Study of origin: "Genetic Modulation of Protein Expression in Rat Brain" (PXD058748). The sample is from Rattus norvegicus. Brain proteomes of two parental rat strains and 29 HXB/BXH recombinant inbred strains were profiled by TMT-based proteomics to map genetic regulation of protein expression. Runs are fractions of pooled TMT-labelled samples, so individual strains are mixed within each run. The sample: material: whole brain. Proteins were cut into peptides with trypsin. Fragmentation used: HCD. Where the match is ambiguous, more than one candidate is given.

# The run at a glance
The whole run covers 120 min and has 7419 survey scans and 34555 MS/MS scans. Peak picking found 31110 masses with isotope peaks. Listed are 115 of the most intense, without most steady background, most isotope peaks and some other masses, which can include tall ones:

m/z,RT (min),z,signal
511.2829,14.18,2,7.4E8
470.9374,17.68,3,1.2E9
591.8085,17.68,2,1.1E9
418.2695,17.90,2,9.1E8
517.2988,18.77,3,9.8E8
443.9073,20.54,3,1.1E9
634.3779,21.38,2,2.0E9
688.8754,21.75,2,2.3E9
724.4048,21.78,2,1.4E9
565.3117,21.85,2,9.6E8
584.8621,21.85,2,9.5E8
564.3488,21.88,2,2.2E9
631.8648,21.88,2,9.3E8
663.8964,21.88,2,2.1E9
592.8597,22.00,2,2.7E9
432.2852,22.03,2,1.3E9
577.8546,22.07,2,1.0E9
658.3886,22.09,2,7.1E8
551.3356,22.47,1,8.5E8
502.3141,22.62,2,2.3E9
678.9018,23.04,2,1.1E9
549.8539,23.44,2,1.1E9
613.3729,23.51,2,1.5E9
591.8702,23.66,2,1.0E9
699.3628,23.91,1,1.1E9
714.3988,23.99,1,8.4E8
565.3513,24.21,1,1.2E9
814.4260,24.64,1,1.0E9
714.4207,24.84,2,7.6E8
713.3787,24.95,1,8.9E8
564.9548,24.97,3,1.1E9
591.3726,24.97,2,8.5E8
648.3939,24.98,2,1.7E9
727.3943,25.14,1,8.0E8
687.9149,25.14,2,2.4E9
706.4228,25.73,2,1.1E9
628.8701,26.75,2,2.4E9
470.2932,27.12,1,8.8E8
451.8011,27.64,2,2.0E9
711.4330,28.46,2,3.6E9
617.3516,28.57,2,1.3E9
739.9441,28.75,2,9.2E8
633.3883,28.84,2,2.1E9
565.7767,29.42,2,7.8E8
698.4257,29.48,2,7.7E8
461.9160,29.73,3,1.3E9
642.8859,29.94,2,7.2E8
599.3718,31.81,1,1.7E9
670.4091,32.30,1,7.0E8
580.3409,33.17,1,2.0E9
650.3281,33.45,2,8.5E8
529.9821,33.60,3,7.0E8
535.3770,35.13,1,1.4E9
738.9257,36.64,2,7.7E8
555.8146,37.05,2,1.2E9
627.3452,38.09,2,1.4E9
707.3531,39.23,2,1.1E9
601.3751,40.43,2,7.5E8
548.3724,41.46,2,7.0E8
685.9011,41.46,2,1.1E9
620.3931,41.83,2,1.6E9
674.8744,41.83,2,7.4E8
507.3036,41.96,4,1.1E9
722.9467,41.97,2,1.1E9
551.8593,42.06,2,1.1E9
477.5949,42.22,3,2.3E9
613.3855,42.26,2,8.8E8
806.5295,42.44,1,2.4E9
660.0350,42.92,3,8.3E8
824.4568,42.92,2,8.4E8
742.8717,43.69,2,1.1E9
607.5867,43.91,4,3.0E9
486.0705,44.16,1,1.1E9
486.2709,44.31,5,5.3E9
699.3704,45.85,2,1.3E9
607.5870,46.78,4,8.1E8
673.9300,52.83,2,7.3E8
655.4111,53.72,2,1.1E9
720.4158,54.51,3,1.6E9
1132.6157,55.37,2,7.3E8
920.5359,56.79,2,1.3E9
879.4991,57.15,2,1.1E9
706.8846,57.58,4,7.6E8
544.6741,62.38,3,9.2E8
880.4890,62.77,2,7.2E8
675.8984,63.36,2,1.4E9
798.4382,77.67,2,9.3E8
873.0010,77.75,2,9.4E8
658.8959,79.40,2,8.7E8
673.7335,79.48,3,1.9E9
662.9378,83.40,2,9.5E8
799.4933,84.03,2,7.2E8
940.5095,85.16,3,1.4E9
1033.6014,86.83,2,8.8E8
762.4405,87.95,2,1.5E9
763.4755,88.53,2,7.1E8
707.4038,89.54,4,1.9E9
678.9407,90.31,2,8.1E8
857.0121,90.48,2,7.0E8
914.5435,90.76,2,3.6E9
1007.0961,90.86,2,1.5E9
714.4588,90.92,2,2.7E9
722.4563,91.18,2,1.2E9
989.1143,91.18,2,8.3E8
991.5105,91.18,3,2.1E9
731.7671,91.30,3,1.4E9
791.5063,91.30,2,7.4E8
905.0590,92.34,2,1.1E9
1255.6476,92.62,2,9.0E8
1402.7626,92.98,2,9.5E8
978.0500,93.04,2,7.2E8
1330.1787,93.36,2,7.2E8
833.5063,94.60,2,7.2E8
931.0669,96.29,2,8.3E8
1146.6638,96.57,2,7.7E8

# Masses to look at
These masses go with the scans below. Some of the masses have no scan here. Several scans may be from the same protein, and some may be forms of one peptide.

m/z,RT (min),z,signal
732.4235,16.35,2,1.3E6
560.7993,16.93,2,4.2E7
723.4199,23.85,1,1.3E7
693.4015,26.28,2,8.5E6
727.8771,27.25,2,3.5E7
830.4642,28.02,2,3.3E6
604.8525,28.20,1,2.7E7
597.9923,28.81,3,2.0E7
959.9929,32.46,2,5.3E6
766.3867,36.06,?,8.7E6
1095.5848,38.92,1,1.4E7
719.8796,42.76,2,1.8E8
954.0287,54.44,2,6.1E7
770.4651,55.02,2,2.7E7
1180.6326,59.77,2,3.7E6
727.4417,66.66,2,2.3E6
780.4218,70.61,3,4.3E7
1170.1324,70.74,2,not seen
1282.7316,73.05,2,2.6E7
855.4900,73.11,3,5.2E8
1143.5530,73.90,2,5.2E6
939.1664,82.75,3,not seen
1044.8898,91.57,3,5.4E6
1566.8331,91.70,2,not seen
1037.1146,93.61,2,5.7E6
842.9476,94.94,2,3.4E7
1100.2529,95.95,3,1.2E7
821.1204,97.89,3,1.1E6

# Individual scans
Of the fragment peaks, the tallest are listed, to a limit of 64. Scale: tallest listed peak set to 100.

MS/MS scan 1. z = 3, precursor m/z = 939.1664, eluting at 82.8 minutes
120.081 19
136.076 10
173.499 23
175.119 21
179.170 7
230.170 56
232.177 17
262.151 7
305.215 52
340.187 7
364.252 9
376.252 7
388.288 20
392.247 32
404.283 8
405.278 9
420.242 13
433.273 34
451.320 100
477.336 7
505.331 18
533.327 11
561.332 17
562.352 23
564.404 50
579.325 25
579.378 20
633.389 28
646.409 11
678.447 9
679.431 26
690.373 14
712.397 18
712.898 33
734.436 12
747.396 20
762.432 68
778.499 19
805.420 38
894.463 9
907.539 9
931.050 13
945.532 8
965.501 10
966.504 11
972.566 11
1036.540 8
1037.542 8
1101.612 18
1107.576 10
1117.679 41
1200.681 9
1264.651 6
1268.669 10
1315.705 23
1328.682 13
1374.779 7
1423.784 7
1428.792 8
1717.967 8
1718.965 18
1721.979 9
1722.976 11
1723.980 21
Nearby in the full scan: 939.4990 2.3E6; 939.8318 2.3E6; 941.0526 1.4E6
Fragment matches: y1 +R = 175.119 | y2 +S = 262.151 | y5 +GIF = 579.325 | y7 +PE = 805.420 | y10 +GK(tmtpro)E = 1423.784 | y10(2+) = 712.397 | b1 +(tmtpro)-Q = 433.273 | b2 +Q = 561.332 | b3 +E = 690.373 | b4 +G = 747.396 | b5 +F = 894.463 | b6 +A = 965.501 | b7 +A = 1036.540 | b8 +A = 1107.576 | b19-H2O(2+) = 1268.669 | a1 = 405.278 | Imm-F = 120.081 | whole tag = 305.215 | b6 iso1 = 966.504 | b7 iso1 = 1037.542
Peptide matches:
  (tmtpro)-QQEGFAAALGDGK(tmtpro)EPEGIFSR	almost certain
Looks chimeric with: (tmtpro)-SLGAEPLEVDLK(tmtpro), charge 2, m/z 940.05; its peaks: y1 = 451.320 | b2 = 505.331 | b3 = 562.352 | y2 = 564.404 | b4 = 633.389 | y3 = 679.431 | b5 = 762.432 | y4 = 778.499 | y5 = 907.539 | b7 = 972.566 | b8 = 1101.612 | y7 = 1117.679 | b9 = 1200.681 | b10 = 1315.705 | y10 = 1374.779 | b11 = 1428.792

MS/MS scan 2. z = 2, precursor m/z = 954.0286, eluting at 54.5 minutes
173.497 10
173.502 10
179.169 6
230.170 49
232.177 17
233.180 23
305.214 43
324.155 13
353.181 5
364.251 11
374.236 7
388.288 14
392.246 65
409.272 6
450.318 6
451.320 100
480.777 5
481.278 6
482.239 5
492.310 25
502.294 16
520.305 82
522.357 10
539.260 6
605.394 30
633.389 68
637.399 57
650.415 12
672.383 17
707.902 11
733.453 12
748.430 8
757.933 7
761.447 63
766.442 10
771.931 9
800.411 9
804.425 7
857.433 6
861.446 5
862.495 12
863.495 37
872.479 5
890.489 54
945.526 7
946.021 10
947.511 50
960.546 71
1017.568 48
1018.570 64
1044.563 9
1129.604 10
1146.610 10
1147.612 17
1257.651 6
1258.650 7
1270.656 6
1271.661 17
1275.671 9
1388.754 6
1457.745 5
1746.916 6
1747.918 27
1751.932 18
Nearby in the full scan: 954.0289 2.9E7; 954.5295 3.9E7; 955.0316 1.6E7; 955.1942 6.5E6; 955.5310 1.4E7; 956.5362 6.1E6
Fragment matches: y1 +K(tmtpro) = 451.320 | y2 +W = 637.399 | y3 +E = 766.442 | y4 +P = 863.495 | y5 +P = 960.546 | y5(2+) = 480.777 | y6 +G = 1017.568 | y7 +E = 1146.610 | b1 +(tmtpro)-S = 392.246 | b2 +Q = 520.305 | b3 +L = 633.389 | b4 +Q = 761.447 | b5 +E = 890.489 | b6 +G = 947.511 | b7 +P = 1044.563 | b9 +PE = 1270.656 | y3-H2O = 748.430 | y8-NH3 = 1257.651 | b2-H2O = 502.294 | b5-H2O = 872.479 | a1 = 364.251 | a2 = 492.310 | a3 = 605.394 | a4 = 733.453 | a5 = 862.495 | int(PPE) = 324.155 | whole tag = 305.214 | y5(2+) iso1 = 481.278 | y8-NH3 iso1 = 1258.650
Peptide matches:
  (tmtpro)-SQLQEGPPEWK(tmtpro)	almost certain

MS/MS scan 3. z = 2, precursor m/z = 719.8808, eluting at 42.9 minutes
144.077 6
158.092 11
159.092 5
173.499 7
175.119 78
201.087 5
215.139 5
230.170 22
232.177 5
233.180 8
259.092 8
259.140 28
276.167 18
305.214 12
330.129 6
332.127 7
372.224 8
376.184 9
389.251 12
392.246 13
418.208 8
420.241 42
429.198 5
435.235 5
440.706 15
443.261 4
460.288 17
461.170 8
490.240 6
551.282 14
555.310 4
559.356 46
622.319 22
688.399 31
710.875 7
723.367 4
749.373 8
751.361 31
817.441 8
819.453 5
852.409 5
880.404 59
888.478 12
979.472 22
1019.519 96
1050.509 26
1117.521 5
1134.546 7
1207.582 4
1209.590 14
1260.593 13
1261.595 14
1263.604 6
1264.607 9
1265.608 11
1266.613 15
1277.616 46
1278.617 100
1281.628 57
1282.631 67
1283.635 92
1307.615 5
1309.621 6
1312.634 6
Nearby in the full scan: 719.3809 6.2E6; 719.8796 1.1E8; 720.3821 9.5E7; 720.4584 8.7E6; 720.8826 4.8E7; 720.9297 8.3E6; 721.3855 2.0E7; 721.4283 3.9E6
Fragment matches: y1 +R = 175.119 | y2 +T = 276.167 | y3 +I = 389.251 | y4 +A = 460.288 | y5 +V = 559.356 | y6 +E = 688.399 | y7 +E = 817.441 | y8 +A = 888.478 | y9 +M = 1019.519 | b1 +(tmtpro)-D = 420.241 | b2 +M = 551.282 | b3 +A = 622.319 | b4 +E = 751.361 | b5 +E = 880.404 | b6 +V = 979.472 | b7 +A = 1050.509 | y1-NH3 = 158.092 | y2-NH3 = 259.140 | y3-NH3 = 372.224 | y4-NH3 = 443.261 | a1 = 392.246 | a4 = 723.367 | a5 = 852.409 | precursor-H2O(2+) = 710.875 | int(AE) = 201.087 | int(IT) = 215.139 | int(EE) = 259.092 | int(AEE) = 330.129 | int(MAE) = 332.127 | int(AEEV) = 429.198 | int(MAEE) = 461.170 | whole tag = 305.214
Peptide matches:
  (tmtpro)-DMAEEVAITR	almost certain

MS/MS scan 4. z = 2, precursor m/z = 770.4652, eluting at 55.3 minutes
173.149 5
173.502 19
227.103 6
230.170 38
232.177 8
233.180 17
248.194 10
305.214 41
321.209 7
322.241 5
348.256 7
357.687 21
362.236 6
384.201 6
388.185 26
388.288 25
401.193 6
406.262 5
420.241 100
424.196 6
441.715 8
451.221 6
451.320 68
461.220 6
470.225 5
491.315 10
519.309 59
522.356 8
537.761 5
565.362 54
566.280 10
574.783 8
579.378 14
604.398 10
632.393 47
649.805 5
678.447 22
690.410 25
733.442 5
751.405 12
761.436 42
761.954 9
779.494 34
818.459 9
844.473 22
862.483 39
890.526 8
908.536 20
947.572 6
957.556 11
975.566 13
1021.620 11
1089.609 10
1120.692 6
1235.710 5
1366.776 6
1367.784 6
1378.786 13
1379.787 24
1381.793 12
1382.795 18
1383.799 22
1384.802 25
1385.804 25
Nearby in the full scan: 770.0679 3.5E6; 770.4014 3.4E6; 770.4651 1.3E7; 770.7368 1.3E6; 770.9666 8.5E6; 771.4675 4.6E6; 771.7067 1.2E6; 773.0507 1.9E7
Fragment matches: y1 +K(tmtpro) = 451.320 | y2 +N = 565.362 | y3 +I = 678.447 | y4 +T = 779.494 | y5 +E = 908.536 | y6 +I = 1021.620 | y7 +V = 1120.692 | b1 +(tmtpro)-D = 420.241 | b2 +V = 519.309 | b3 +I = 632.393 | b4 +E = 761.436 | b5 +T = 862.483 | b6 +I = 975.566 | b7 +N = 1089.609 | y5-H2O = 890.526 | b5-H2O = 844.473 | b6-H2O = 957.556 | a2 = 491.315 | a3 = 604.398 | a4 = 733.442 | a6 = 947.572 | precursor-NH3(2+) = 761.954 | whole tag = 305.214
Peptide matches:
  (tmtpro)-DVIETINK(tmtpro)	almost certain

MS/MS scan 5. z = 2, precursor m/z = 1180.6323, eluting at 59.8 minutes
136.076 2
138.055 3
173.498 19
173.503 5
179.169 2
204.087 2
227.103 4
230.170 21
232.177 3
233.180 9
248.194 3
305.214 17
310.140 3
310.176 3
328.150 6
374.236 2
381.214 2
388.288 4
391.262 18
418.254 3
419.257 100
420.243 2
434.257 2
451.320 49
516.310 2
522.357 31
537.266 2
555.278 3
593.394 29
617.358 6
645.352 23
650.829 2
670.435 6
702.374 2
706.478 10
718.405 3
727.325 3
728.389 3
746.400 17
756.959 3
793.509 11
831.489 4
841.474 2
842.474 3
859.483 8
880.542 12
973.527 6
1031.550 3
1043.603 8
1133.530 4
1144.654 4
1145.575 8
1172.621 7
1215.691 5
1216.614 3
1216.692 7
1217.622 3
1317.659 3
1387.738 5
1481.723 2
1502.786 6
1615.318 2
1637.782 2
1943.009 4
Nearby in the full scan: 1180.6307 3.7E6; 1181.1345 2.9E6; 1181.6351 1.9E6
Fragment matches: y1 +K(tmtpro) = 451.320 | y2 +A = 522.357 | y3 +A = 593.394 | y4 +L = 706.478 | y5 +S = 793.509 | y6 +S = 880.542 | y7 +Y = 1043.603 | y8 +T = 1144.654 | y9 +A = 1215.691 | y11 +GD = 1387.738 | b1 +(tmtpro)-N = 419.257 | b2 +P = 516.310 | b3 +E = 645.352 | b4 +T = 746.400 | b5 +L = 859.483 | b6 +N = 973.527 | b8 +GD = 1145.575 | b9 +A = 1216.614 | b10 +T = 1317.659 | b4-H2O = 728.389 | b5-H2O = 841.474 | a1 = 391.262 | a3 = 617.358 | a4 = 718.405 | a5 = 831.489 | int(PE) = 227.103 | int(PET-H2O) = 310.140 | int(PET) = 328.150 | int(PETLN) = 555.278 | Imm-Y = 136.076 | whole tag = 305.214 | y9 iso1 = 1216.692 | b9 iso1 = 1217.622
Peptide matches:
  (tmtpro)-NPETLNGDATYSSLAAK(tmtpro)	almost certain

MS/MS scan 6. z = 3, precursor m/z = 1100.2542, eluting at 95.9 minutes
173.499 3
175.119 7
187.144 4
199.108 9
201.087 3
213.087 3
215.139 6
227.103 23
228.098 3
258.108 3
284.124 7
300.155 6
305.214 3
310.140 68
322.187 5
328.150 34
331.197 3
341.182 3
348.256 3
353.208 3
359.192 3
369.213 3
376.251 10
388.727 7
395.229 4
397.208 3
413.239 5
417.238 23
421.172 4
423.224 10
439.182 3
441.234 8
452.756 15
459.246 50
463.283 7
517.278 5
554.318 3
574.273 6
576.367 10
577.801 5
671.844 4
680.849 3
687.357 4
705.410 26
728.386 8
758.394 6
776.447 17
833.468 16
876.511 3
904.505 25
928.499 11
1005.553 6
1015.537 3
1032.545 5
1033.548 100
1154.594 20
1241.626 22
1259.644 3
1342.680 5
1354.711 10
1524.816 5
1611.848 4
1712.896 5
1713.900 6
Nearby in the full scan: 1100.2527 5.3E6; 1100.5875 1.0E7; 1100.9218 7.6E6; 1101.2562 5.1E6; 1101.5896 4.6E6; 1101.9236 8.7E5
Fragment matches: y1 +R = 175.119 | y2 +F = 322.187 | y3 +H = 459.246 | y4 +D = 574.273 | y5 +I = 687.357 | y6 +A = 758.394 | y8 +GL = 928.499 | y10 +PE = 1154.594 | y10(2+) = 577.801 | y11 +S = 1241.626 | y12 +I = 1354.711 | y14 +GL = 1524.816 | y15 +S = 1611.848 | y16 +T = 1712.896 | b1 +(tmtpro)-A = 376.251 | b2 +S = 463.283 | b3 +L = 576.367 | b4 +E = 705.410 | b5 +A = 776.447 | b6 +G = 833.468 | b7 +A = 904.505 | b8 +E = 1033.548 | b10 +PE = 1259.644 | y3-H2O = 441.234 | b8-H2O = 1015.537 | b11-H2O = 1342.680 | a1 = 348.256 | a7 = 876.511 | a8 = 1005.553 | int(TI-CO) = 187.144 | int(EP-CO) = 199.108 | int(EA) = 201.087 | int(TI) = 215.139 | int(EP) = 227.103 | int(EAG) = 258.108 | int(PEG) = 284.124 | int(EGL) = 300.155 | int(PET-H2O) = 310.140 | int(PET) = 328.150 | int(ITSG) = 359.192 | int(PEGL) = 397.208 | int(LAID) = 413.239 | int(PETII) = 554.318 | whole tag = 305.214 | y16 iso1 = 1713.900
Peptide matches:
  (tmtpro)-ASLEAGAEPETIITSGLISPEGLAIDHFR	almost certain

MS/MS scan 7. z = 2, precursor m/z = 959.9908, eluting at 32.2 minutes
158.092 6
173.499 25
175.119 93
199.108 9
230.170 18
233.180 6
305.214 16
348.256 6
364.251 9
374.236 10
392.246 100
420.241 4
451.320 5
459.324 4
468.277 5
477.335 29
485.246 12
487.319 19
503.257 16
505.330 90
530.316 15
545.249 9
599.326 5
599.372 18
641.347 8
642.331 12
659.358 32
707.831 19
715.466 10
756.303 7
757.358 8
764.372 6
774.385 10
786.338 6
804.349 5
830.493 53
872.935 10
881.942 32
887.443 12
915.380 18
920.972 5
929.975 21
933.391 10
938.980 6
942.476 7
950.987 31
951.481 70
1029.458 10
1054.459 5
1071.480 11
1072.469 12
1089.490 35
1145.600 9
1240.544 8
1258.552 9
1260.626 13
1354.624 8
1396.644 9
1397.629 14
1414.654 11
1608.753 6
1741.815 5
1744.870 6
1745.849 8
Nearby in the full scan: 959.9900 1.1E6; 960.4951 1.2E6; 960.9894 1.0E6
Fragment matches: y1 +R = 175.119 | y4 +AQR = 530.316 | y5 +E = 659.358 | y6 +D = 774.385 | y9 +EGE = 1089.490 | y9(2+) = 545.249 | y12 +PLD = 1414.654 | y12(2+) = 707.831 | y13(2+) +I = 764.372 | b1 +(tmtpro)-S = 392.246 | b2 +I = 505.330 | b4 +PL = 715.466 | b5 +D = 830.493 | b8 +EGE = 1145.600 | b9 +D = 1260.626 | b13 = 1744.870 | b13(2+) = 872.935 | y1-NH3 = 158.092 | y5-H2O = 641.347 | y5-NH3 = 642.331 | y6-NH3 = 757.358 | y9-H2O = 1071.480 | y9-NH3 = 1072.469 | y12-H2O = 1396.644 | y12-NH3 = 1397.629 | b2-H2O = 487.319 | a1 = 364.251 | a2 = 477.335 | precursor-H2O(2+) = 950.987 | precursor-NH3(2+) = 951.481 | int(EAQR) = 485.246 | whole tag = 305.214
Peptide matches:
  (tmtpro)-SIPLDEGEDEAQRR	almost certain

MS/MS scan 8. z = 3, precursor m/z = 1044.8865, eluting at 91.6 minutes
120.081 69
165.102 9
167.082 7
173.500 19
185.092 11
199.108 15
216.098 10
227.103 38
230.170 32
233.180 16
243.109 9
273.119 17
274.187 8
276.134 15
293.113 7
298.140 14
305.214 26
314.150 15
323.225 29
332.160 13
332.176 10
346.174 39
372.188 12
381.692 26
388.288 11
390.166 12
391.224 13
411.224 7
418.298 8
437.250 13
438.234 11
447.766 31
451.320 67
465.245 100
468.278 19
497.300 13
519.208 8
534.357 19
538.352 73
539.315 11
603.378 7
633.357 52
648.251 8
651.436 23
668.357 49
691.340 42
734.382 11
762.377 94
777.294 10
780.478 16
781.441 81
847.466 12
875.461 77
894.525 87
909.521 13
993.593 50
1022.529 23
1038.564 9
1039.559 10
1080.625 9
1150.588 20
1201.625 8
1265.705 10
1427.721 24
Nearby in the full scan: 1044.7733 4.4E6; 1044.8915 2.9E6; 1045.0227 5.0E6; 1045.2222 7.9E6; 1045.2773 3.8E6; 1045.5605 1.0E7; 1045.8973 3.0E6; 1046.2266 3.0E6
Fragment matches: y1 +K(tmtpro) = 451.320 | y2 +S = 538.352 | y3 +I = 651.436 | y4 +E = 780.478 | y5 +E = 909.521 | y6 +E = 1038.564 | y7 +Y = 1201.625 | y9 +PE = 1427.721 | b1 +(tmtpro)-Y = 468.278 | b2 +A = 539.315 | b3 +E = 668.357 | b4 +L = 781.441 | b5 +L = 894.525 | b6 +V = 993.593 | b7 +S = 1080.625 | b9 +QG = 1265.705 | int(SQG) = 273.119 | int(VSQG) = 372.188 | int(PEY) = 390.166 | int(PEYE) = 519.208 | int(PEYEE) = 648.251 | int(PEYEEE) = 777.294 | whole tag = 305.214 | y6 iso1 = 1039.559
Peptide matches:
  (tmtpro)-YAELLVSQGVVNQPEYEEEISK(tmtpro)	almost certain

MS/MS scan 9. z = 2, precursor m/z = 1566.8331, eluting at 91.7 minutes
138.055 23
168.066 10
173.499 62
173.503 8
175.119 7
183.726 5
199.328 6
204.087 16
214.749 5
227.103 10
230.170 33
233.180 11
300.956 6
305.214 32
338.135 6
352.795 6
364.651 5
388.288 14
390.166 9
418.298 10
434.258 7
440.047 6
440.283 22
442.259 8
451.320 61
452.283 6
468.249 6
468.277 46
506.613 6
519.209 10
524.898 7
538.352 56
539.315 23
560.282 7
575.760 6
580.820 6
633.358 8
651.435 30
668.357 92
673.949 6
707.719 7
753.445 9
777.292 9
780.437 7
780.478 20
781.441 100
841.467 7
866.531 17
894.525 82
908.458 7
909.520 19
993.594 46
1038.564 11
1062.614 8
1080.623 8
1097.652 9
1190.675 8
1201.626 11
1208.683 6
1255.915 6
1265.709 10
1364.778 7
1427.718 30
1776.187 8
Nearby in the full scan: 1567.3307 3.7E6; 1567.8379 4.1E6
Same neutral mass as scan 8, in a different charge state and at about the same time. The peaks in common include scan 8's y1, y2, y3, y4, y5, y6, y7 and y9.
Fragment matches: y1 +K(tmtpro) = 451.320 | y2 +S = 538.352 | y3 +I = 651.435 | y4 +E = 780.478 | y5 +E = 909.520 | y6 +E = 1038.564 | y7 +Y = 1201.626 | y9 +PE = 1427.718 | b1 +(tmtpro)-Y = 468.277 | b2 +A = 539.315 | b3 +E = 668.357 | b4 +L = 781.441 | b5 +L = 894.525 | b6 +V = 993.594 | b7 +S = 1080.623 | b8 +Q = 1208.683 | b9 +G = 1265.709 | b10 +V = 1364.778 | b7-H2O = 1062.614 | b8-H2O = 1190.675 | a1 = 440.283 | a4 = 753.445 | a5 = 866.531 | int(PE) = 227.103 | int(PEY) = 390.166 | int(PEYE) = 519.209 | int(PEYEEE) = 777.292 | whole tag = 305.214
Peptide matches:
  (tmtpro)-YAELLVSQGVVNQPEYEEEISK(tmtpro)	almost certain

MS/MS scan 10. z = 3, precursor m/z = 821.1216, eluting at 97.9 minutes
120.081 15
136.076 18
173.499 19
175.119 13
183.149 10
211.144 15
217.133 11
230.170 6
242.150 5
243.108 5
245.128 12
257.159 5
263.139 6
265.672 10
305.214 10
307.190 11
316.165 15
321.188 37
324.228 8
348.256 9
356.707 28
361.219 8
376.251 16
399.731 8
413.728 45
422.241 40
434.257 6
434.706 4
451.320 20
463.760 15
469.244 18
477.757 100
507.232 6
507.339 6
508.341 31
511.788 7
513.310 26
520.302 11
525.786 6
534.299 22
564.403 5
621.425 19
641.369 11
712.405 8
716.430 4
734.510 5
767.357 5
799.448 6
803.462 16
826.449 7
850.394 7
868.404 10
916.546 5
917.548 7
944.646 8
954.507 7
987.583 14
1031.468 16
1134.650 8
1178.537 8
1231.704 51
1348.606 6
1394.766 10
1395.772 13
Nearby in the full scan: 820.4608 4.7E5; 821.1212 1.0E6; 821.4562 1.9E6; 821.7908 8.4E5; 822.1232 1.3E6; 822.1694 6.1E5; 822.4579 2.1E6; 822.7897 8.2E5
Fragment matches: y1 +R = 175.119 | y3 +SV = 361.219 | y6 +LIE = 716.430 | y7 +S = 803.462 | y8 +I = 916.546 | y9 +A = 987.583 | y10 +F = 1134.650 | y11 +P = 1231.704 | y12 +Y = 1394.766 | b1 +(tmtpro)-A = 376.251 | b2 +H = 513.310 | b2(2+) = 257.159 | b3 +Q = 641.369 | b3(2+) = 321.188 | b4 +A = 712.405 | b4(2+) = 356.707 | b5 +N = 826.449 | b5(2+) = 413.728 | b6 +Q = 954.507 | b6(2+) = 477.757 | b7(2+) +L = 534.299 | b6-NH3(2+) = 469.244 | b7-NH3(2+) = 525.786 | a1 = 348.256 | int(PF-CO) = 217.133 | int(QL) = 242.150 | int(NQ) = 243.108 | int(PF) = 245.128 | int(PFA) = 316.165 | Imm-F = 120.081 | Imm-Y = 136.076 | whole tag = 305.214 | y12 iso1 = 1395.772
Peptide matches:
  (tmtpro)-AHQANQLYPFAISLIESVR	almost certain

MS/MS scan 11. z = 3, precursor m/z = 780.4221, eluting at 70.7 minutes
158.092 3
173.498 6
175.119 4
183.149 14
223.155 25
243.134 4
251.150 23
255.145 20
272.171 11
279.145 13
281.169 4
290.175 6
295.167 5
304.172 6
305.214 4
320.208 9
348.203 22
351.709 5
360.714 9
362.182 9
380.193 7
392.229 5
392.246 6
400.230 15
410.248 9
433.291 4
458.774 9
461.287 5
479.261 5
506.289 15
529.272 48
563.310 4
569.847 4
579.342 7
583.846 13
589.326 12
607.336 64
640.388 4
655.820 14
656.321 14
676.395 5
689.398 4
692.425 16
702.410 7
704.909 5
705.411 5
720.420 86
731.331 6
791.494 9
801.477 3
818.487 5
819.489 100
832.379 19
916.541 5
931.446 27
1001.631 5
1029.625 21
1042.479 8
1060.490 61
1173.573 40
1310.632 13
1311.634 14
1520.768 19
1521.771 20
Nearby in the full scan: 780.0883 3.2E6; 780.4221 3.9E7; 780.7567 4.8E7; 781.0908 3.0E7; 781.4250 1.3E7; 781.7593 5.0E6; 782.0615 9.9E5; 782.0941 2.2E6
Fragment matches: y1 +R = 175.119 | y2 +P = 272.171 | y3 +Q = 400.230 | y4 +E = 529.272 | y6 +SD = 731.331 | y7 +T = 832.379 | y8 +V = 931.446 | y9 +E = 1060.490 | y10 +I = 1173.573 | y11 +H = 1310.632 | y11(2+) = 655.820 | y13 +PI = 1520.768 | b1 +(tmtpro)-S = 392.246 | b2 +N = 506.289 | b3 +T = 607.336 | b4 +L = 720.420 | b5 +V = 819.489 | b6 +P = 916.541 | b7 +I = 1029.625 | b8(2+) +H = 583.846 | b9(2+) +I = 640.388 | b10(2+) +E = 704.909 | y1-NH3 = 158.092 | y2-NH3 = 255.145 | y9-H2O = 1042.479 | b3-H2O = 589.326 | b4-H2O = 702.410 | b5-H2O = 801.477 | a3 = 579.342 | a4 = 692.425 | a5 = 791.494 | a7 = 1001.631 | int(IH-CO) = 223.155 | int(IE) = 243.134 | int(IH) = 251.150 | int(PIH) = 348.203 | int(HIE-H2O) = 362.182 | int(HIE) = 380.193 | int(PIHI) = 461.287 | int(HIEV) = 479.261 | int(PIHIEV) = 689.398 | whole tag = 305.214 | y11(2+) iso1 = 656.321 | b10(2+) iso1 = 705.411 | y11 iso1 = 1311.634 | y13 iso1 = 1521.771
Peptide matches:
  (tmtpro)-SNTLVPIHIEVTSDEQPR	almost certain

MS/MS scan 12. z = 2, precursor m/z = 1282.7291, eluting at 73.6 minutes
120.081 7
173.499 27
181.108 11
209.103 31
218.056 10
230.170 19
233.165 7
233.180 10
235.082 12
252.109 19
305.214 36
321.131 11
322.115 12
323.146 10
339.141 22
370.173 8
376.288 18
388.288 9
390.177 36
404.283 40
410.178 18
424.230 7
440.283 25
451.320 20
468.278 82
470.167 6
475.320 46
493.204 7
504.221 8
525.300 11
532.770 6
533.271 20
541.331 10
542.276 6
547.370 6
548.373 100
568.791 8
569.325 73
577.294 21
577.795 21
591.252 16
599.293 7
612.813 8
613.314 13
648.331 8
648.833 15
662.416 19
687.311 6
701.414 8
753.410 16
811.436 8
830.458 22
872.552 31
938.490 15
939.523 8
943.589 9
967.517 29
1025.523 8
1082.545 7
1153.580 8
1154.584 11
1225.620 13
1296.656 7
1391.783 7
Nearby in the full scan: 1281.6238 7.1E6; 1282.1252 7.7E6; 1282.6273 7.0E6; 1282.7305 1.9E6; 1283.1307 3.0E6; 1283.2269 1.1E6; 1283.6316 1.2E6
Fragment matches: y1 +K(tmtpro) = 451.320 | y2 +P = 548.373 | y3 +N = 662.416 | y5 +PL = 872.552 | y6 +A = 943.589 | b1 +(tmtpro)-V = 404.283 | b2 +A = 475.320 | b4 +PE = 701.414 | b5 +E = 830.458 | b6 +H = 967.517 | b10 = 1391.783 | b12(2+) +TE = 811.436 | a1 = 376.288 | a6 = 939.523 | int(PEEH) = 493.204 | whole tag = 305.214
Peptide matches:
  (tmtpro)-VAPEEHPTLLTEAPLNPK(tmtpro)	almost certain
Looks chimeric with: (tmtpro)-YTPSGQSGAAASESLFISNHAY, charge 2, m/z 1281.62; its peaks: y3 = 390.177 | y4 = 504.221 | b2 = 569.325 | y5 = 591.252 | b4 = 753.410 | b6 = 938.490 | b7 = 1025.523 | b8 = 1082.545 | b9 = 1153.580

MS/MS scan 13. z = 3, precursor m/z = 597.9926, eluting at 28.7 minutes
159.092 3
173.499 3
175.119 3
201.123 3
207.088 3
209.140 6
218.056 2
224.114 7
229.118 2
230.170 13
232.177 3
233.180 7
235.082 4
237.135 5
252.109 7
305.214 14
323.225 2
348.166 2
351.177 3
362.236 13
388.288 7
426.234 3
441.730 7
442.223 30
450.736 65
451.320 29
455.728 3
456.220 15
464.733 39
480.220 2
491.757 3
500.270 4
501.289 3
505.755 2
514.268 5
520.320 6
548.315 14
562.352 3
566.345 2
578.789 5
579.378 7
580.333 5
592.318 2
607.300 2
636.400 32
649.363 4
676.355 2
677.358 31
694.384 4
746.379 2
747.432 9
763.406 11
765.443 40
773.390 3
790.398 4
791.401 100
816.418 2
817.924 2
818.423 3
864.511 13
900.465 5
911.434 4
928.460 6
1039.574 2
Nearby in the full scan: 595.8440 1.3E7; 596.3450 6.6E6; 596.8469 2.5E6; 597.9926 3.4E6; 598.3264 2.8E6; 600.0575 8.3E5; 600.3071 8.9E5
Fragment matches: y1 +K(tmtpro) = 451.320 | y2 +Q = 579.378 | y3 +G = 636.400 | y4 +E = 765.443 | y5 +V = 864.511 | y6(2+) +H = 501.289 | b1 +(tmtpro)-G = 362.236 | b2 +W = 548.315 | b3 +E = 677.358 | b4 +N = 791.401 | b5 +H = 928.460 | b5(2+) = 464.733 | b6(2+) +V = 514.268 | b7(2+) +E = 578.789 | b8(2+) +G = 607.300 | y2-NH3 = 562.352 | y4-H2O = 747.432 | b4-H2O = 773.390 | b5-NH3 = 911.434 | b5-H2O(2+) = 455.728 | b5-NH3(2+) = 456.220 | b6-NH3(2+) = 505.755 | a2 = 520.320 | a3 = 649.363 | a4 = 763.406 | a5 = 900.465 | precursor-NH3(3+) = 592.318 | int(VE-CO) = 201.123 | int(HV-CO) = 209.140 | int(NH-CO) = 224.114 | int(VE) = 229.118 | int(HV) = 237.135 | int(NH) = 252.109 | int(NHV) = 351.177 | int(ENHV) = 480.220 | Imm-W = 159.092 | whole tag = 305.214
Peptide matches:
  (tmtpro)-GWENHVEGQK(tmtpro)	almost certain

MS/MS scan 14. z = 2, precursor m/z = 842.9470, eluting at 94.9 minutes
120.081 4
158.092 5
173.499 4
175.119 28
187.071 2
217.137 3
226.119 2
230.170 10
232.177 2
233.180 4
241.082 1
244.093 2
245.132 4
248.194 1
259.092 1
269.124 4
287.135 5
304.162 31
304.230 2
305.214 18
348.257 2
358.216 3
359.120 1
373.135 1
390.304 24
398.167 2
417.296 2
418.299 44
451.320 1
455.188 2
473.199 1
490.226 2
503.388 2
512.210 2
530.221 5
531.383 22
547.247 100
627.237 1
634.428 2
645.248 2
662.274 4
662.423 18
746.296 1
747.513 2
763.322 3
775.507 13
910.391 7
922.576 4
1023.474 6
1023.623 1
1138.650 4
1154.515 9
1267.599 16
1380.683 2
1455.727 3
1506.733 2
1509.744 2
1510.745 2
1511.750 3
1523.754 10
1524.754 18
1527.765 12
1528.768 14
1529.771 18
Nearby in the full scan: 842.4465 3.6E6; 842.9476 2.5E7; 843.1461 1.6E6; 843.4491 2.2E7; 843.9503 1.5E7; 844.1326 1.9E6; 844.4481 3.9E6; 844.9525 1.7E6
Fragment matches: y1 +R = 175.119 | y2 +E = 304.162 | y4 +GE = 490.226 | y5 +G = 547.247 | y6 +D = 662.274 | y7 +T = 763.322 | y8 +F = 910.391 | y9 +L = 1023.474 | y10 +M = 1154.515 | y11 +I = 1267.599 | b1 +(tmtpro)-I = 418.299 | b2 +I = 531.383 | b3 +M = 662.423 | b4 +L = 775.507 | b5 +F = 922.576 | b6 +T = 1023.623 | b7 +D = 1138.650 | y1-NH3 = 158.092 | y2-NH3 = 287.135 | y4-NH3 = 473.199 | y5-NH3 = 530.221 | y6-NH3 = 645.248 | y7-NH3 = 746.296 | a1 = 390.304 | a2 = 503.388 | a3 = 634.428 | a4 = 747.513 | int(GE) = 187.071 | int(IM-CO) = 217.137 | int(EE-H2O) = 241.082 | int(GGE) = 244.093 | int(IM) = 245.132 | int(EE) = 259.092 | int(IML) = 358.216 | int(DGGE) = 359.120 | int(GGEE) = 373.135 | Imm-F = 120.081 | whole tag = 305.214
Peptide matches:
  (tmtpro)-IIMLFTDGGEER	almost certain

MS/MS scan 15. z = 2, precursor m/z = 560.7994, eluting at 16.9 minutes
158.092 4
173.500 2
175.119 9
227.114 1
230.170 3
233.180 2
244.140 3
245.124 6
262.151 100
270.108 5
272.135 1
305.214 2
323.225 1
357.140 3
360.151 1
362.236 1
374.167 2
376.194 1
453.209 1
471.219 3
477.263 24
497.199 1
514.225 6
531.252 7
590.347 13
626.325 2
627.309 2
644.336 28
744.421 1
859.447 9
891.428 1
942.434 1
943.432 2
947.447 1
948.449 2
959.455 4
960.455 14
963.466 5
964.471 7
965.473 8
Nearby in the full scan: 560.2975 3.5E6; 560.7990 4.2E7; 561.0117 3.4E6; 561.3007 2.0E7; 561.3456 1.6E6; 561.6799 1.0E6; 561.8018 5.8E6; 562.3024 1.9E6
Fragment matches: y1 +R = 175.119 | y2 +S = 262.151 | y5 +PGD = 531.252 | y6 +L = 644.336 | b1 +(tmtpro)-G = 362.236 | b2 +D = 477.263 | b3 +L = 590.347 | b5 +PG = 744.421 | b6 +D = 859.447 | y1-NH3 = 158.092 | y2-H2O = 244.140 | y2-NH3 = 245.124 | y3-NH3 = 360.151 | y5-NH3 = 514.225 | y6-H2O = 626.325 | y6-NH3 = 627.309 | int(PGD) = 270.108 | int(PGDS) = 357.140 | whole tag = 305.214
Peptide matches:
  (tmtpro)-GDLPGDSR	almost certain

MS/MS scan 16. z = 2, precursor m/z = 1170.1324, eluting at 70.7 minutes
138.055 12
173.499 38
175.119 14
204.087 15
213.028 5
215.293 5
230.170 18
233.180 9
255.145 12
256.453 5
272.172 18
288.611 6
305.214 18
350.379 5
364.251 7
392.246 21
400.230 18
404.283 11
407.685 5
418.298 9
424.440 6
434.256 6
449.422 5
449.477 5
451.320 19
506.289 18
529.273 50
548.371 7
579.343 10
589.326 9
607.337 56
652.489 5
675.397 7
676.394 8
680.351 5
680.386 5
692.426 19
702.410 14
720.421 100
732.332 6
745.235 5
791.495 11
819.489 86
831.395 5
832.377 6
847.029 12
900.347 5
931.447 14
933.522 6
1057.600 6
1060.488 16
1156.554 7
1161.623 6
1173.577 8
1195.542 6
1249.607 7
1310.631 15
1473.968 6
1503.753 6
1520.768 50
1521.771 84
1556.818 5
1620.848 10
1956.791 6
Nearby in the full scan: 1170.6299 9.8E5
Same neutral mass as scan 11, in a different charge state and at about the same time. Recurring here: scan 11's y3, y4, y7, y8, y9, y10, y11 and y13.
Fragment matches: y1 +R = 175.119 | y2 +P = 272.172 | y3 +Q = 400.230 | y4 +E = 529.273 | y7 +TSD = 832.377 | y8 +V = 931.447 | y9 +E = 1060.488 | y10 +I = 1173.577 | y11 +H = 1310.631 | y13 +PI = 1520.768 | b1 +(tmtpro)-S = 392.246 | b2 +N = 506.289 | b3 +T = 607.337 | b4 +L = 720.421 | b5 +V = 819.489 | y2-NH3 = 255.145 | y10-NH3 = 1156.554 | y13-NH3 = 1503.753 | b3-H2O = 589.326 | b4-H2O = 702.410 | a1 = 364.251 | a3 = 579.343 | a4 = 692.426 | a5 = 791.495 | precursor-NH3(2+) = 1161.623 | whole tag = 305.214 | y13 iso1 = 1521.771
Peptide matches:
  (tmtpro)-SNTLVPIHIEVTSDEQPR	almost certain

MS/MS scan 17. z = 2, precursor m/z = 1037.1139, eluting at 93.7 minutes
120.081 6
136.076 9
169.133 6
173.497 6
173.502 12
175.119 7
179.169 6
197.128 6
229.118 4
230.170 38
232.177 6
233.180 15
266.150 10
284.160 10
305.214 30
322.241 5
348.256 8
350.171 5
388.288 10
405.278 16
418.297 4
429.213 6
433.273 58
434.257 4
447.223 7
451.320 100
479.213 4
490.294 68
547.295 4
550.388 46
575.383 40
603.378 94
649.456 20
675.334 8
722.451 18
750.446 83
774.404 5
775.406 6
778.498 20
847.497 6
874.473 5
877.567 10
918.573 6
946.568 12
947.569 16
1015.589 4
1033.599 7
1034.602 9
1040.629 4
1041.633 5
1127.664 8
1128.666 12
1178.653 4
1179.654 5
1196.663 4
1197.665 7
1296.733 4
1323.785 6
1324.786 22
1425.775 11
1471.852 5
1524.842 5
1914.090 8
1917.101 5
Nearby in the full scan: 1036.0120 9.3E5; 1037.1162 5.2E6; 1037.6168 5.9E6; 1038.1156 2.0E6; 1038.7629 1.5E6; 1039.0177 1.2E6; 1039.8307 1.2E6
Fragment matches: y1 +K(tmtpro) = 451.320 | y2 +V = 550.388 | y3 +V = 649.456 | y4 +E = 778.498 | y5 +V = 877.567 | y6 +Y = 1040.629 | y7 +S = 1127.664 | y9 +PV = 1323.785 | b1 +(tmtpro)-Q = 433.273 | b2 +G = 490.294 | b3 +I = 603.378 | b4 +F = 750.446 | b5 +P = 847.497 | b6 +V = 946.568 | b7 +S = 1033.599 | b8 +Y = 1196.663 | b7-H2O = 1015.589 | b8-H2O = 1178.653 | a1 = 405.278 | a3 = 575.383 | a4 = 722.451 | a6 = 918.573 | int(PV-CO) = 169.133 | int(PV) = 197.128 | int(VE) = 229.118 | int(PVS-H2O) = 266.150 | int(PVS) = 284.160 | int(VSY) = 350.171 | int(PVSY) = 447.223 | int(SYVE) = 479.213 | int(PVSYVE) = 675.334 | Imm-F = 120.081 | Imm-Y = 136.076 | whole tag = 305.214 | y6 iso1 = 1041.633 | b8-H2O iso1 = 1179.654
Peptide matches:
  (tmtpro)-QGIFPVSYVEVVK(tmtpro)	almost certain

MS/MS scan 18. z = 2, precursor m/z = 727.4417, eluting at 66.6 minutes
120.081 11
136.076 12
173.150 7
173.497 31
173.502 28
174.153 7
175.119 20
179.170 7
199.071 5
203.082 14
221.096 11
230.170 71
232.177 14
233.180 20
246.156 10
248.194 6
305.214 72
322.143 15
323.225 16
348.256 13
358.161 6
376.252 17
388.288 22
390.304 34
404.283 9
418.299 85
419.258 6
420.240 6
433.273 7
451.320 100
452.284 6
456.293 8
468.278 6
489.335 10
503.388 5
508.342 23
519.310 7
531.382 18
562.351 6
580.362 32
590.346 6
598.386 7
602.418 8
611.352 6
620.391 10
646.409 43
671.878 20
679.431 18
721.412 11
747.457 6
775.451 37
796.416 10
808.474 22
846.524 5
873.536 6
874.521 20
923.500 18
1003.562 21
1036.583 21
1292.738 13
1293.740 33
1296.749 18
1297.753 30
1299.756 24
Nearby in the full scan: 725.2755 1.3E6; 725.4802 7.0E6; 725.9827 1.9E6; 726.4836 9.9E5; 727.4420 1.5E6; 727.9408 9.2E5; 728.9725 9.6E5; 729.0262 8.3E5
Fragment matches: y1 +K(tmtpro) = 451.320 | y2 +E = 580.362 | y3 +V = 679.431 | y4 +E = 808.474 | y5 +D = 923.500 | y6 +L = 1036.583 | b1 +(tmtpro)-I = 418.299 | b2 +L = 531.382 | b3 +D = 646.409 | b4 +E = 775.451 | b5 +V = 874.521 | b6 +E = 1003.562 | y2-H2O = 562.351 | a1 = 390.304 | a2 = 503.388 | a4 = 747.457 | a5 = 846.524 | int(LDE) = 358.161 | whole tag = 305.214
Peptide matches:
  (tmtpro)-ILDEVEK(tmtpro)	almost certain

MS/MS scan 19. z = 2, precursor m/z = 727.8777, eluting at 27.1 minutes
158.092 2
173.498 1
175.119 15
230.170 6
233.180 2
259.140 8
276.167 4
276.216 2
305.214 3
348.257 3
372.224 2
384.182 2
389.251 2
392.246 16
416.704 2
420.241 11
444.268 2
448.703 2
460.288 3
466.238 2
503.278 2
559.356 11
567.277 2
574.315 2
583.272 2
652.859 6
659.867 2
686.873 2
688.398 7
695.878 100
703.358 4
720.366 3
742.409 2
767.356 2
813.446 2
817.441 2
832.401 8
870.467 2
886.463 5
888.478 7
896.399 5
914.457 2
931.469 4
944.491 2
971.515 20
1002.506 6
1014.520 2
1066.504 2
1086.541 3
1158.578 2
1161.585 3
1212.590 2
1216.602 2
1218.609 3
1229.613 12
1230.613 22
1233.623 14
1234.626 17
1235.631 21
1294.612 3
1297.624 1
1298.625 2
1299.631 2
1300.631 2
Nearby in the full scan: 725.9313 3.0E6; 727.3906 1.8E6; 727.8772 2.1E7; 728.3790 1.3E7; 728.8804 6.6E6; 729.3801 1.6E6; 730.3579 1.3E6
Relative to scan 3, this peptide measures about 15.99 Da heavier. The peaks in common include that scan's y1, y2, y3, y4, y5, y6, y7 and y8. Moved by the same mass: scan 3's b2 to 567.277, b4 to 767.356, b5 to 896.399, b7 to 1066.504.
Fragment matches: y1 +R = 175.119 | y2 +T = 276.167 | y3 +I = 389.251 | y4 +A = 460.288 | y5 +V = 559.356 | y6 +E = 688.398 | y7 +E = 817.441 | y8 +A = 888.478 | b1 +(tmtpro)-D = 420.241 | b2 +M(ox) = 567.277 | b4 +AE = 767.356 | b5 +E = 896.399 | b7 +VA = 1066.504 | y1-NH3 = 158.092 | y2-NH3 = 259.140 | y3-NH3 = 372.224 | y8-H2O = 870.467 | y9-CH4SO = 971.515 | b2-CH4SO = 503.278 | b3-CH4SO = 574.315 | b4-CH4SO = 703.358 | b5-CH4SO = 832.401 | b6-CH4SO = 931.469 | b7-CH4SO = 1002.506 | b8-H2O = 1161.585 | a1 = 392.246 | precursor-CH4SO(2+) = 695.878 | whole tag = 305.214
Peptide matches:
  (tmtpro)-DM(ox)AEEVAITR	almost certain

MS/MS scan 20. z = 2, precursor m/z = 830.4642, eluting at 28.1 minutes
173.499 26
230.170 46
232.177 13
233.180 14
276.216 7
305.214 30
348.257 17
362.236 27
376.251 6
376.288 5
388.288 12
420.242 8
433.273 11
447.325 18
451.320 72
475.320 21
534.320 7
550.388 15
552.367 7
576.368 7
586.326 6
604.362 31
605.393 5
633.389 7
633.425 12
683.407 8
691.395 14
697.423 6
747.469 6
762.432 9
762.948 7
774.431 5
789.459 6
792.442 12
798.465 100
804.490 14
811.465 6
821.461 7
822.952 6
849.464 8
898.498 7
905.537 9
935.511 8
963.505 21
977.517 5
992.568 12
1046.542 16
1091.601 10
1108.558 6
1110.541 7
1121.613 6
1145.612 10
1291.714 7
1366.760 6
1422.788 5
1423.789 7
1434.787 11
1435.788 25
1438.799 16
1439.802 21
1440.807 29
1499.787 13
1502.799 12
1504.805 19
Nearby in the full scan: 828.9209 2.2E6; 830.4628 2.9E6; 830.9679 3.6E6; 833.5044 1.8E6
Fragment matches: y1 +K(tmtpro) = 451.320 | y2 +V = 550.388 | y3 +M(ox) = 697.423 | y4 +N = 811.465 | b1 +(tmtpro)-G = 362.236 | b2 +I = 475.320 | b3 +E = 604.362 | b4 +S = 691.395 | b5 +T = 792.442 | b6 +G = 849.464 | b7 +N = 963.505 | b8 +M(ox) = 1110.541 | y3-CH4SO = 633.425 | y4-CH4SO = 747.469 | y5-CH4SO = 804.490 | y6-CH4SO = 905.537 | y7-CH4SO = 992.568 | y8-CH4SO = 1121.613 | b5-H2O = 774.431 | b8-CH4SO = 1046.542 | b9-CH4SO = 1145.612 | a2 = 447.325 | a3 = 576.368 | a7 = 935.511 | precursor-CH4SO(2+) = 798.465 | precursor-H2O(2+) = 821.461 | whole tag = 305.214
Peptide matches:
  (tmtpro)-GIESTGNM(ox)VK(tmtpro)	almost certain

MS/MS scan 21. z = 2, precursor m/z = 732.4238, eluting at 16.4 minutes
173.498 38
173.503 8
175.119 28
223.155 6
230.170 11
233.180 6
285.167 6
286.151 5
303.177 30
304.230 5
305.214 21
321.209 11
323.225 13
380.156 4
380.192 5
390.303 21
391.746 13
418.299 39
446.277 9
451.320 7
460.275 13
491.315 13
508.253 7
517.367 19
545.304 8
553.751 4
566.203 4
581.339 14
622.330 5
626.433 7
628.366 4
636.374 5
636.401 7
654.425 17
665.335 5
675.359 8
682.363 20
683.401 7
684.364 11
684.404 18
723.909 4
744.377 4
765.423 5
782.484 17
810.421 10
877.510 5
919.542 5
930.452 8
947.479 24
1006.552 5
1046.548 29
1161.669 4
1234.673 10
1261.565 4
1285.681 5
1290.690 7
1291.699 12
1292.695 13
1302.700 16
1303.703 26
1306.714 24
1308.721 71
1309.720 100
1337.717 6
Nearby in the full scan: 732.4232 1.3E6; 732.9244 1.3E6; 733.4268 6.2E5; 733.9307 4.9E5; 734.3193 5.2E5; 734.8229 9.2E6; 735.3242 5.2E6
Fragment matches: y1 +R = 175.119 | y2 +Q = 303.177 | y4 +LE = 545.304 | y5 +H = 682.363 | y6 +Q = 810.421 | y7 +H = 947.479 | y8 +V = 1046.548 | b1 +(tmtpro)-I = 418.299 | b2 +V = 517.367 | b3 +H = 654.425 | b4 +Q = 782.484 | b4(2+) = 391.746 | b5 +H = 919.542 | b5(2+) = 460.275 | b7 +LE = 1161.669 | b7(2+) = 581.339 | y2-H2O = 285.167 | y2-NH3 = 286.151 | y5-NH3 = 665.335 | y7-NH3 = 930.452 | a1 = 390.303 | a3 = 626.433 | precursor-NH3(2+) = 723.909 | int(HLE) = 380.192 | int(QHLE) = 508.253 | whole tag = 305.214
Peptide matches:
  (tmtpro)-IVHQHLEQR	almost certain

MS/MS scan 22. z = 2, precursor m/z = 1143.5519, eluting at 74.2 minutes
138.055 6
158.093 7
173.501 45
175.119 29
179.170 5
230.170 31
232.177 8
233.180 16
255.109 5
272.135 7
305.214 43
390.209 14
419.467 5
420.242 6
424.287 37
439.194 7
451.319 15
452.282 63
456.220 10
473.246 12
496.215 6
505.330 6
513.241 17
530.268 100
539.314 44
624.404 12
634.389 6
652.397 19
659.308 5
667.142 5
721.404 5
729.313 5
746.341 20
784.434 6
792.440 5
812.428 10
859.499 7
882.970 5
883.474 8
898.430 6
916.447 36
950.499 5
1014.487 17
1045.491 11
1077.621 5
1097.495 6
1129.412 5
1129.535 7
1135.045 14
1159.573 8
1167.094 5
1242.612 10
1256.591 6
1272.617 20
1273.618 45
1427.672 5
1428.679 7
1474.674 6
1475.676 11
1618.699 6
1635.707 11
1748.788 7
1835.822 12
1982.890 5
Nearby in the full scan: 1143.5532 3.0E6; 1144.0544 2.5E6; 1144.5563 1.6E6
Fragment matches: y1 +R = 175.119 | y4 +PSN = 473.246 | y5 +G = 530.268 | y6 +E = 659.308 | y7 +S = 746.341 | y9 +GI = 916.447 | y10 +E = 1045.491 | y12 +NL = 1272.617 | y14 +SD = 1474.674 | b1 +(tmtpro)-F = 452.282 | b2 +S = 539.314 | b3 +L = 652.397 | b4 +C(cam) = 812.428 | b6 +SD = 1014.487 | b10 = 1427.672 | y1-NH3 = 158.093 | y2-NH3 = 272.135 | y4-NH3 = 456.220 | y5-NH3 = 513.241 | y7-NH3 = 729.313 | y9-H2O = 898.430 | b3-H2O = 634.389 | a1 = 424.287 | a3 = 624.404 | a4 = 784.434 | precursor-NH3(2+) = 1135.045 | whole tag = 305.214 | b10 iso1 = 1428.679 | y14 iso1 = 1475.676
Peptide matches:
  (tmtpro)-FSLC(cam)SDNLEGISEGPSNR	almost certain

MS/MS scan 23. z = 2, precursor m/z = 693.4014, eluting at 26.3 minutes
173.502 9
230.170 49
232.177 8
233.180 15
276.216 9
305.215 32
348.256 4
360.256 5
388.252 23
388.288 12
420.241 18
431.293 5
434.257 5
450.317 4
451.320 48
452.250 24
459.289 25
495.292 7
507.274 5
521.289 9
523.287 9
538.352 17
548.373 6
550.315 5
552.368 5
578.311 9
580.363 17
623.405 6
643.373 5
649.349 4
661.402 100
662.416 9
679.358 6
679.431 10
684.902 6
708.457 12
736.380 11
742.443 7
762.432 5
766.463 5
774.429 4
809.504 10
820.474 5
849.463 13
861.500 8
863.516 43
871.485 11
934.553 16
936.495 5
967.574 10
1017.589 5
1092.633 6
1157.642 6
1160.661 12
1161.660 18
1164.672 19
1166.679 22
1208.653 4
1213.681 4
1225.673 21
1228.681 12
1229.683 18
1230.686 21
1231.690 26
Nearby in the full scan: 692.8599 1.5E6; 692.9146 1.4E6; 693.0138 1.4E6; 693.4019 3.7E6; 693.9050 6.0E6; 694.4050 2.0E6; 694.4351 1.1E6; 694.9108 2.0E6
Fragment matches: y1 +K(tmtpro) = 451.320 | y2 +E = 580.363 | y3 +V = 679.431 | y4 +S = 766.463 | y5 +P = 863.516 | y6 +A = 934.553 | b1 +(tmtpro)-M(ox) = 452.250 | b2 +A = 523.287 | b2-CH4SO = 459.289 | b4-CH4SO = 643.373 | b5-CH4SO = 742.443 | b6-CH4SO = 871.485 | a2 = 495.292 | precursor-CH4SO(2+) = 661.402 | whole tag = 305.215
Peptide matches:
  (tmtpro)-M(ox)APSVEK(tmtpro)	almost certain

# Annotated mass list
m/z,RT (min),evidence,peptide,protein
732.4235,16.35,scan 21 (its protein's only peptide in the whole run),(tmtpro)-IVHQHLEQR,Ermn (rests on one peptide)
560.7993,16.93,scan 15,(tmtpro)-GDLPGDSR,Fga
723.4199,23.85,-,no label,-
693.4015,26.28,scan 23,(tmtpro)-M(ox)APSVEK(tmtpro),Dync1h1
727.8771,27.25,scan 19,(tmtpro)-DM(ox)AEEVAITR,Ogdh
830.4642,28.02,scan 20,(tmtpro)-GIESTGNM(ox)VK(tmtpro),Flnb
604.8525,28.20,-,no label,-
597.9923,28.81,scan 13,(tmtpro)-GWENHVEGQK(tmtpro),Dync1h1
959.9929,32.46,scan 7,(tmtpro)-SIPLDEGEDEAQRR,a variant or close relative of Dync1h1
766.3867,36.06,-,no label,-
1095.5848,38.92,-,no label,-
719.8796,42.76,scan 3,(tmtpro)-DMAEEVAITR,Ogdh
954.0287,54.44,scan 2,(tmtpro)-SQLQEGPPEWK(tmtpro),Fga
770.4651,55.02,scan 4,(tmtpro)-DVIETINK(tmtpro),Plch2
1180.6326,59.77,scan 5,(tmtpro)-NPETLNGDATYSSLAAK(tmtpro),Sorbs2
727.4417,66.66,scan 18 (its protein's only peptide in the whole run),(tmtpro)-ILDEVEK(tmtpro),Dennd2a (rests on one peptide)
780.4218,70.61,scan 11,(tmtpro)-SNTLVPIHIEVTSDEQPR,Sorbs2
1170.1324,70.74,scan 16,(tmtpro)-SNTLVPIHIEVTSDEQPR,Sorbs2
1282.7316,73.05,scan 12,(tmtpro)-VAPEEHPTLLTEAPLNPK(tmtpro),Acta2 (or a close relative)
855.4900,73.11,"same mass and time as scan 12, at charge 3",(tmtpro)-VAPEEHPTLLTEAPLNPK(tmtpro),Acta2 (or a close relative)
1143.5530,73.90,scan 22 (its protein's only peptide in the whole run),(tmtpro)-FSLC(cam)SDNLEGISEGPSNR,Gapvd1 (rests on one peptide)
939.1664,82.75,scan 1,(tmtpro)-QQEGFAAALGDGK(tmtpro)EPEGIFSR,Mrpl20
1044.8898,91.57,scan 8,(tmtpro)-YAELLVSQGVVNQPEYEEEISK(tmtpro),Ogdh
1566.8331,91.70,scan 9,(tmtpro)-YAELLVSQGVVNQPEYEEEISK(tmtpro),Ogdh
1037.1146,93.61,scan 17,(tmtpro)-QGIFPVSYVEVVK(tmtpro),Sorbs2
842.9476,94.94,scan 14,(tmtpro)-IIMLFTDGGEER,Cacna2d1
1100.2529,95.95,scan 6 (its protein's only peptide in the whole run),(tmtpro)-ASLEAGAEPETIITSGLISPEGLAIDHFR,Nid2 (rests on one peptide)
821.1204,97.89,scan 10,(tmtpro)-AHQANQLYPFAISLIESVR,Dync1h1

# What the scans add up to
- Scans 2 and 15: 2 peptides of Fibrinogen alpha chain (Fga, P06399). These scans cover residues 240-250 and 273-280 of its 782 residues.
- Scans 3, 8, 9 and 19: 2 peptides of 2-oxoglutarate dehydrogenase complex component E1 (Ogdh, Q5XI78). These scans cover residues 540-561 and 920-929 of its 1023 residues.
- Scans 5, 11, 16 and 17: 3 peptides of Sorbin and SH3 domain-containing protein 2 (Sorbs2, O35413). These scans cover residues 52-68, 668-685 and 1082-1094 of its 1196 residues.
- Scans 7, 10, 13 and 23: 4 peptides of Cytoplasmic dynein 1 heavy chain 1 (Dync1h1, P38650) or of its close relatives.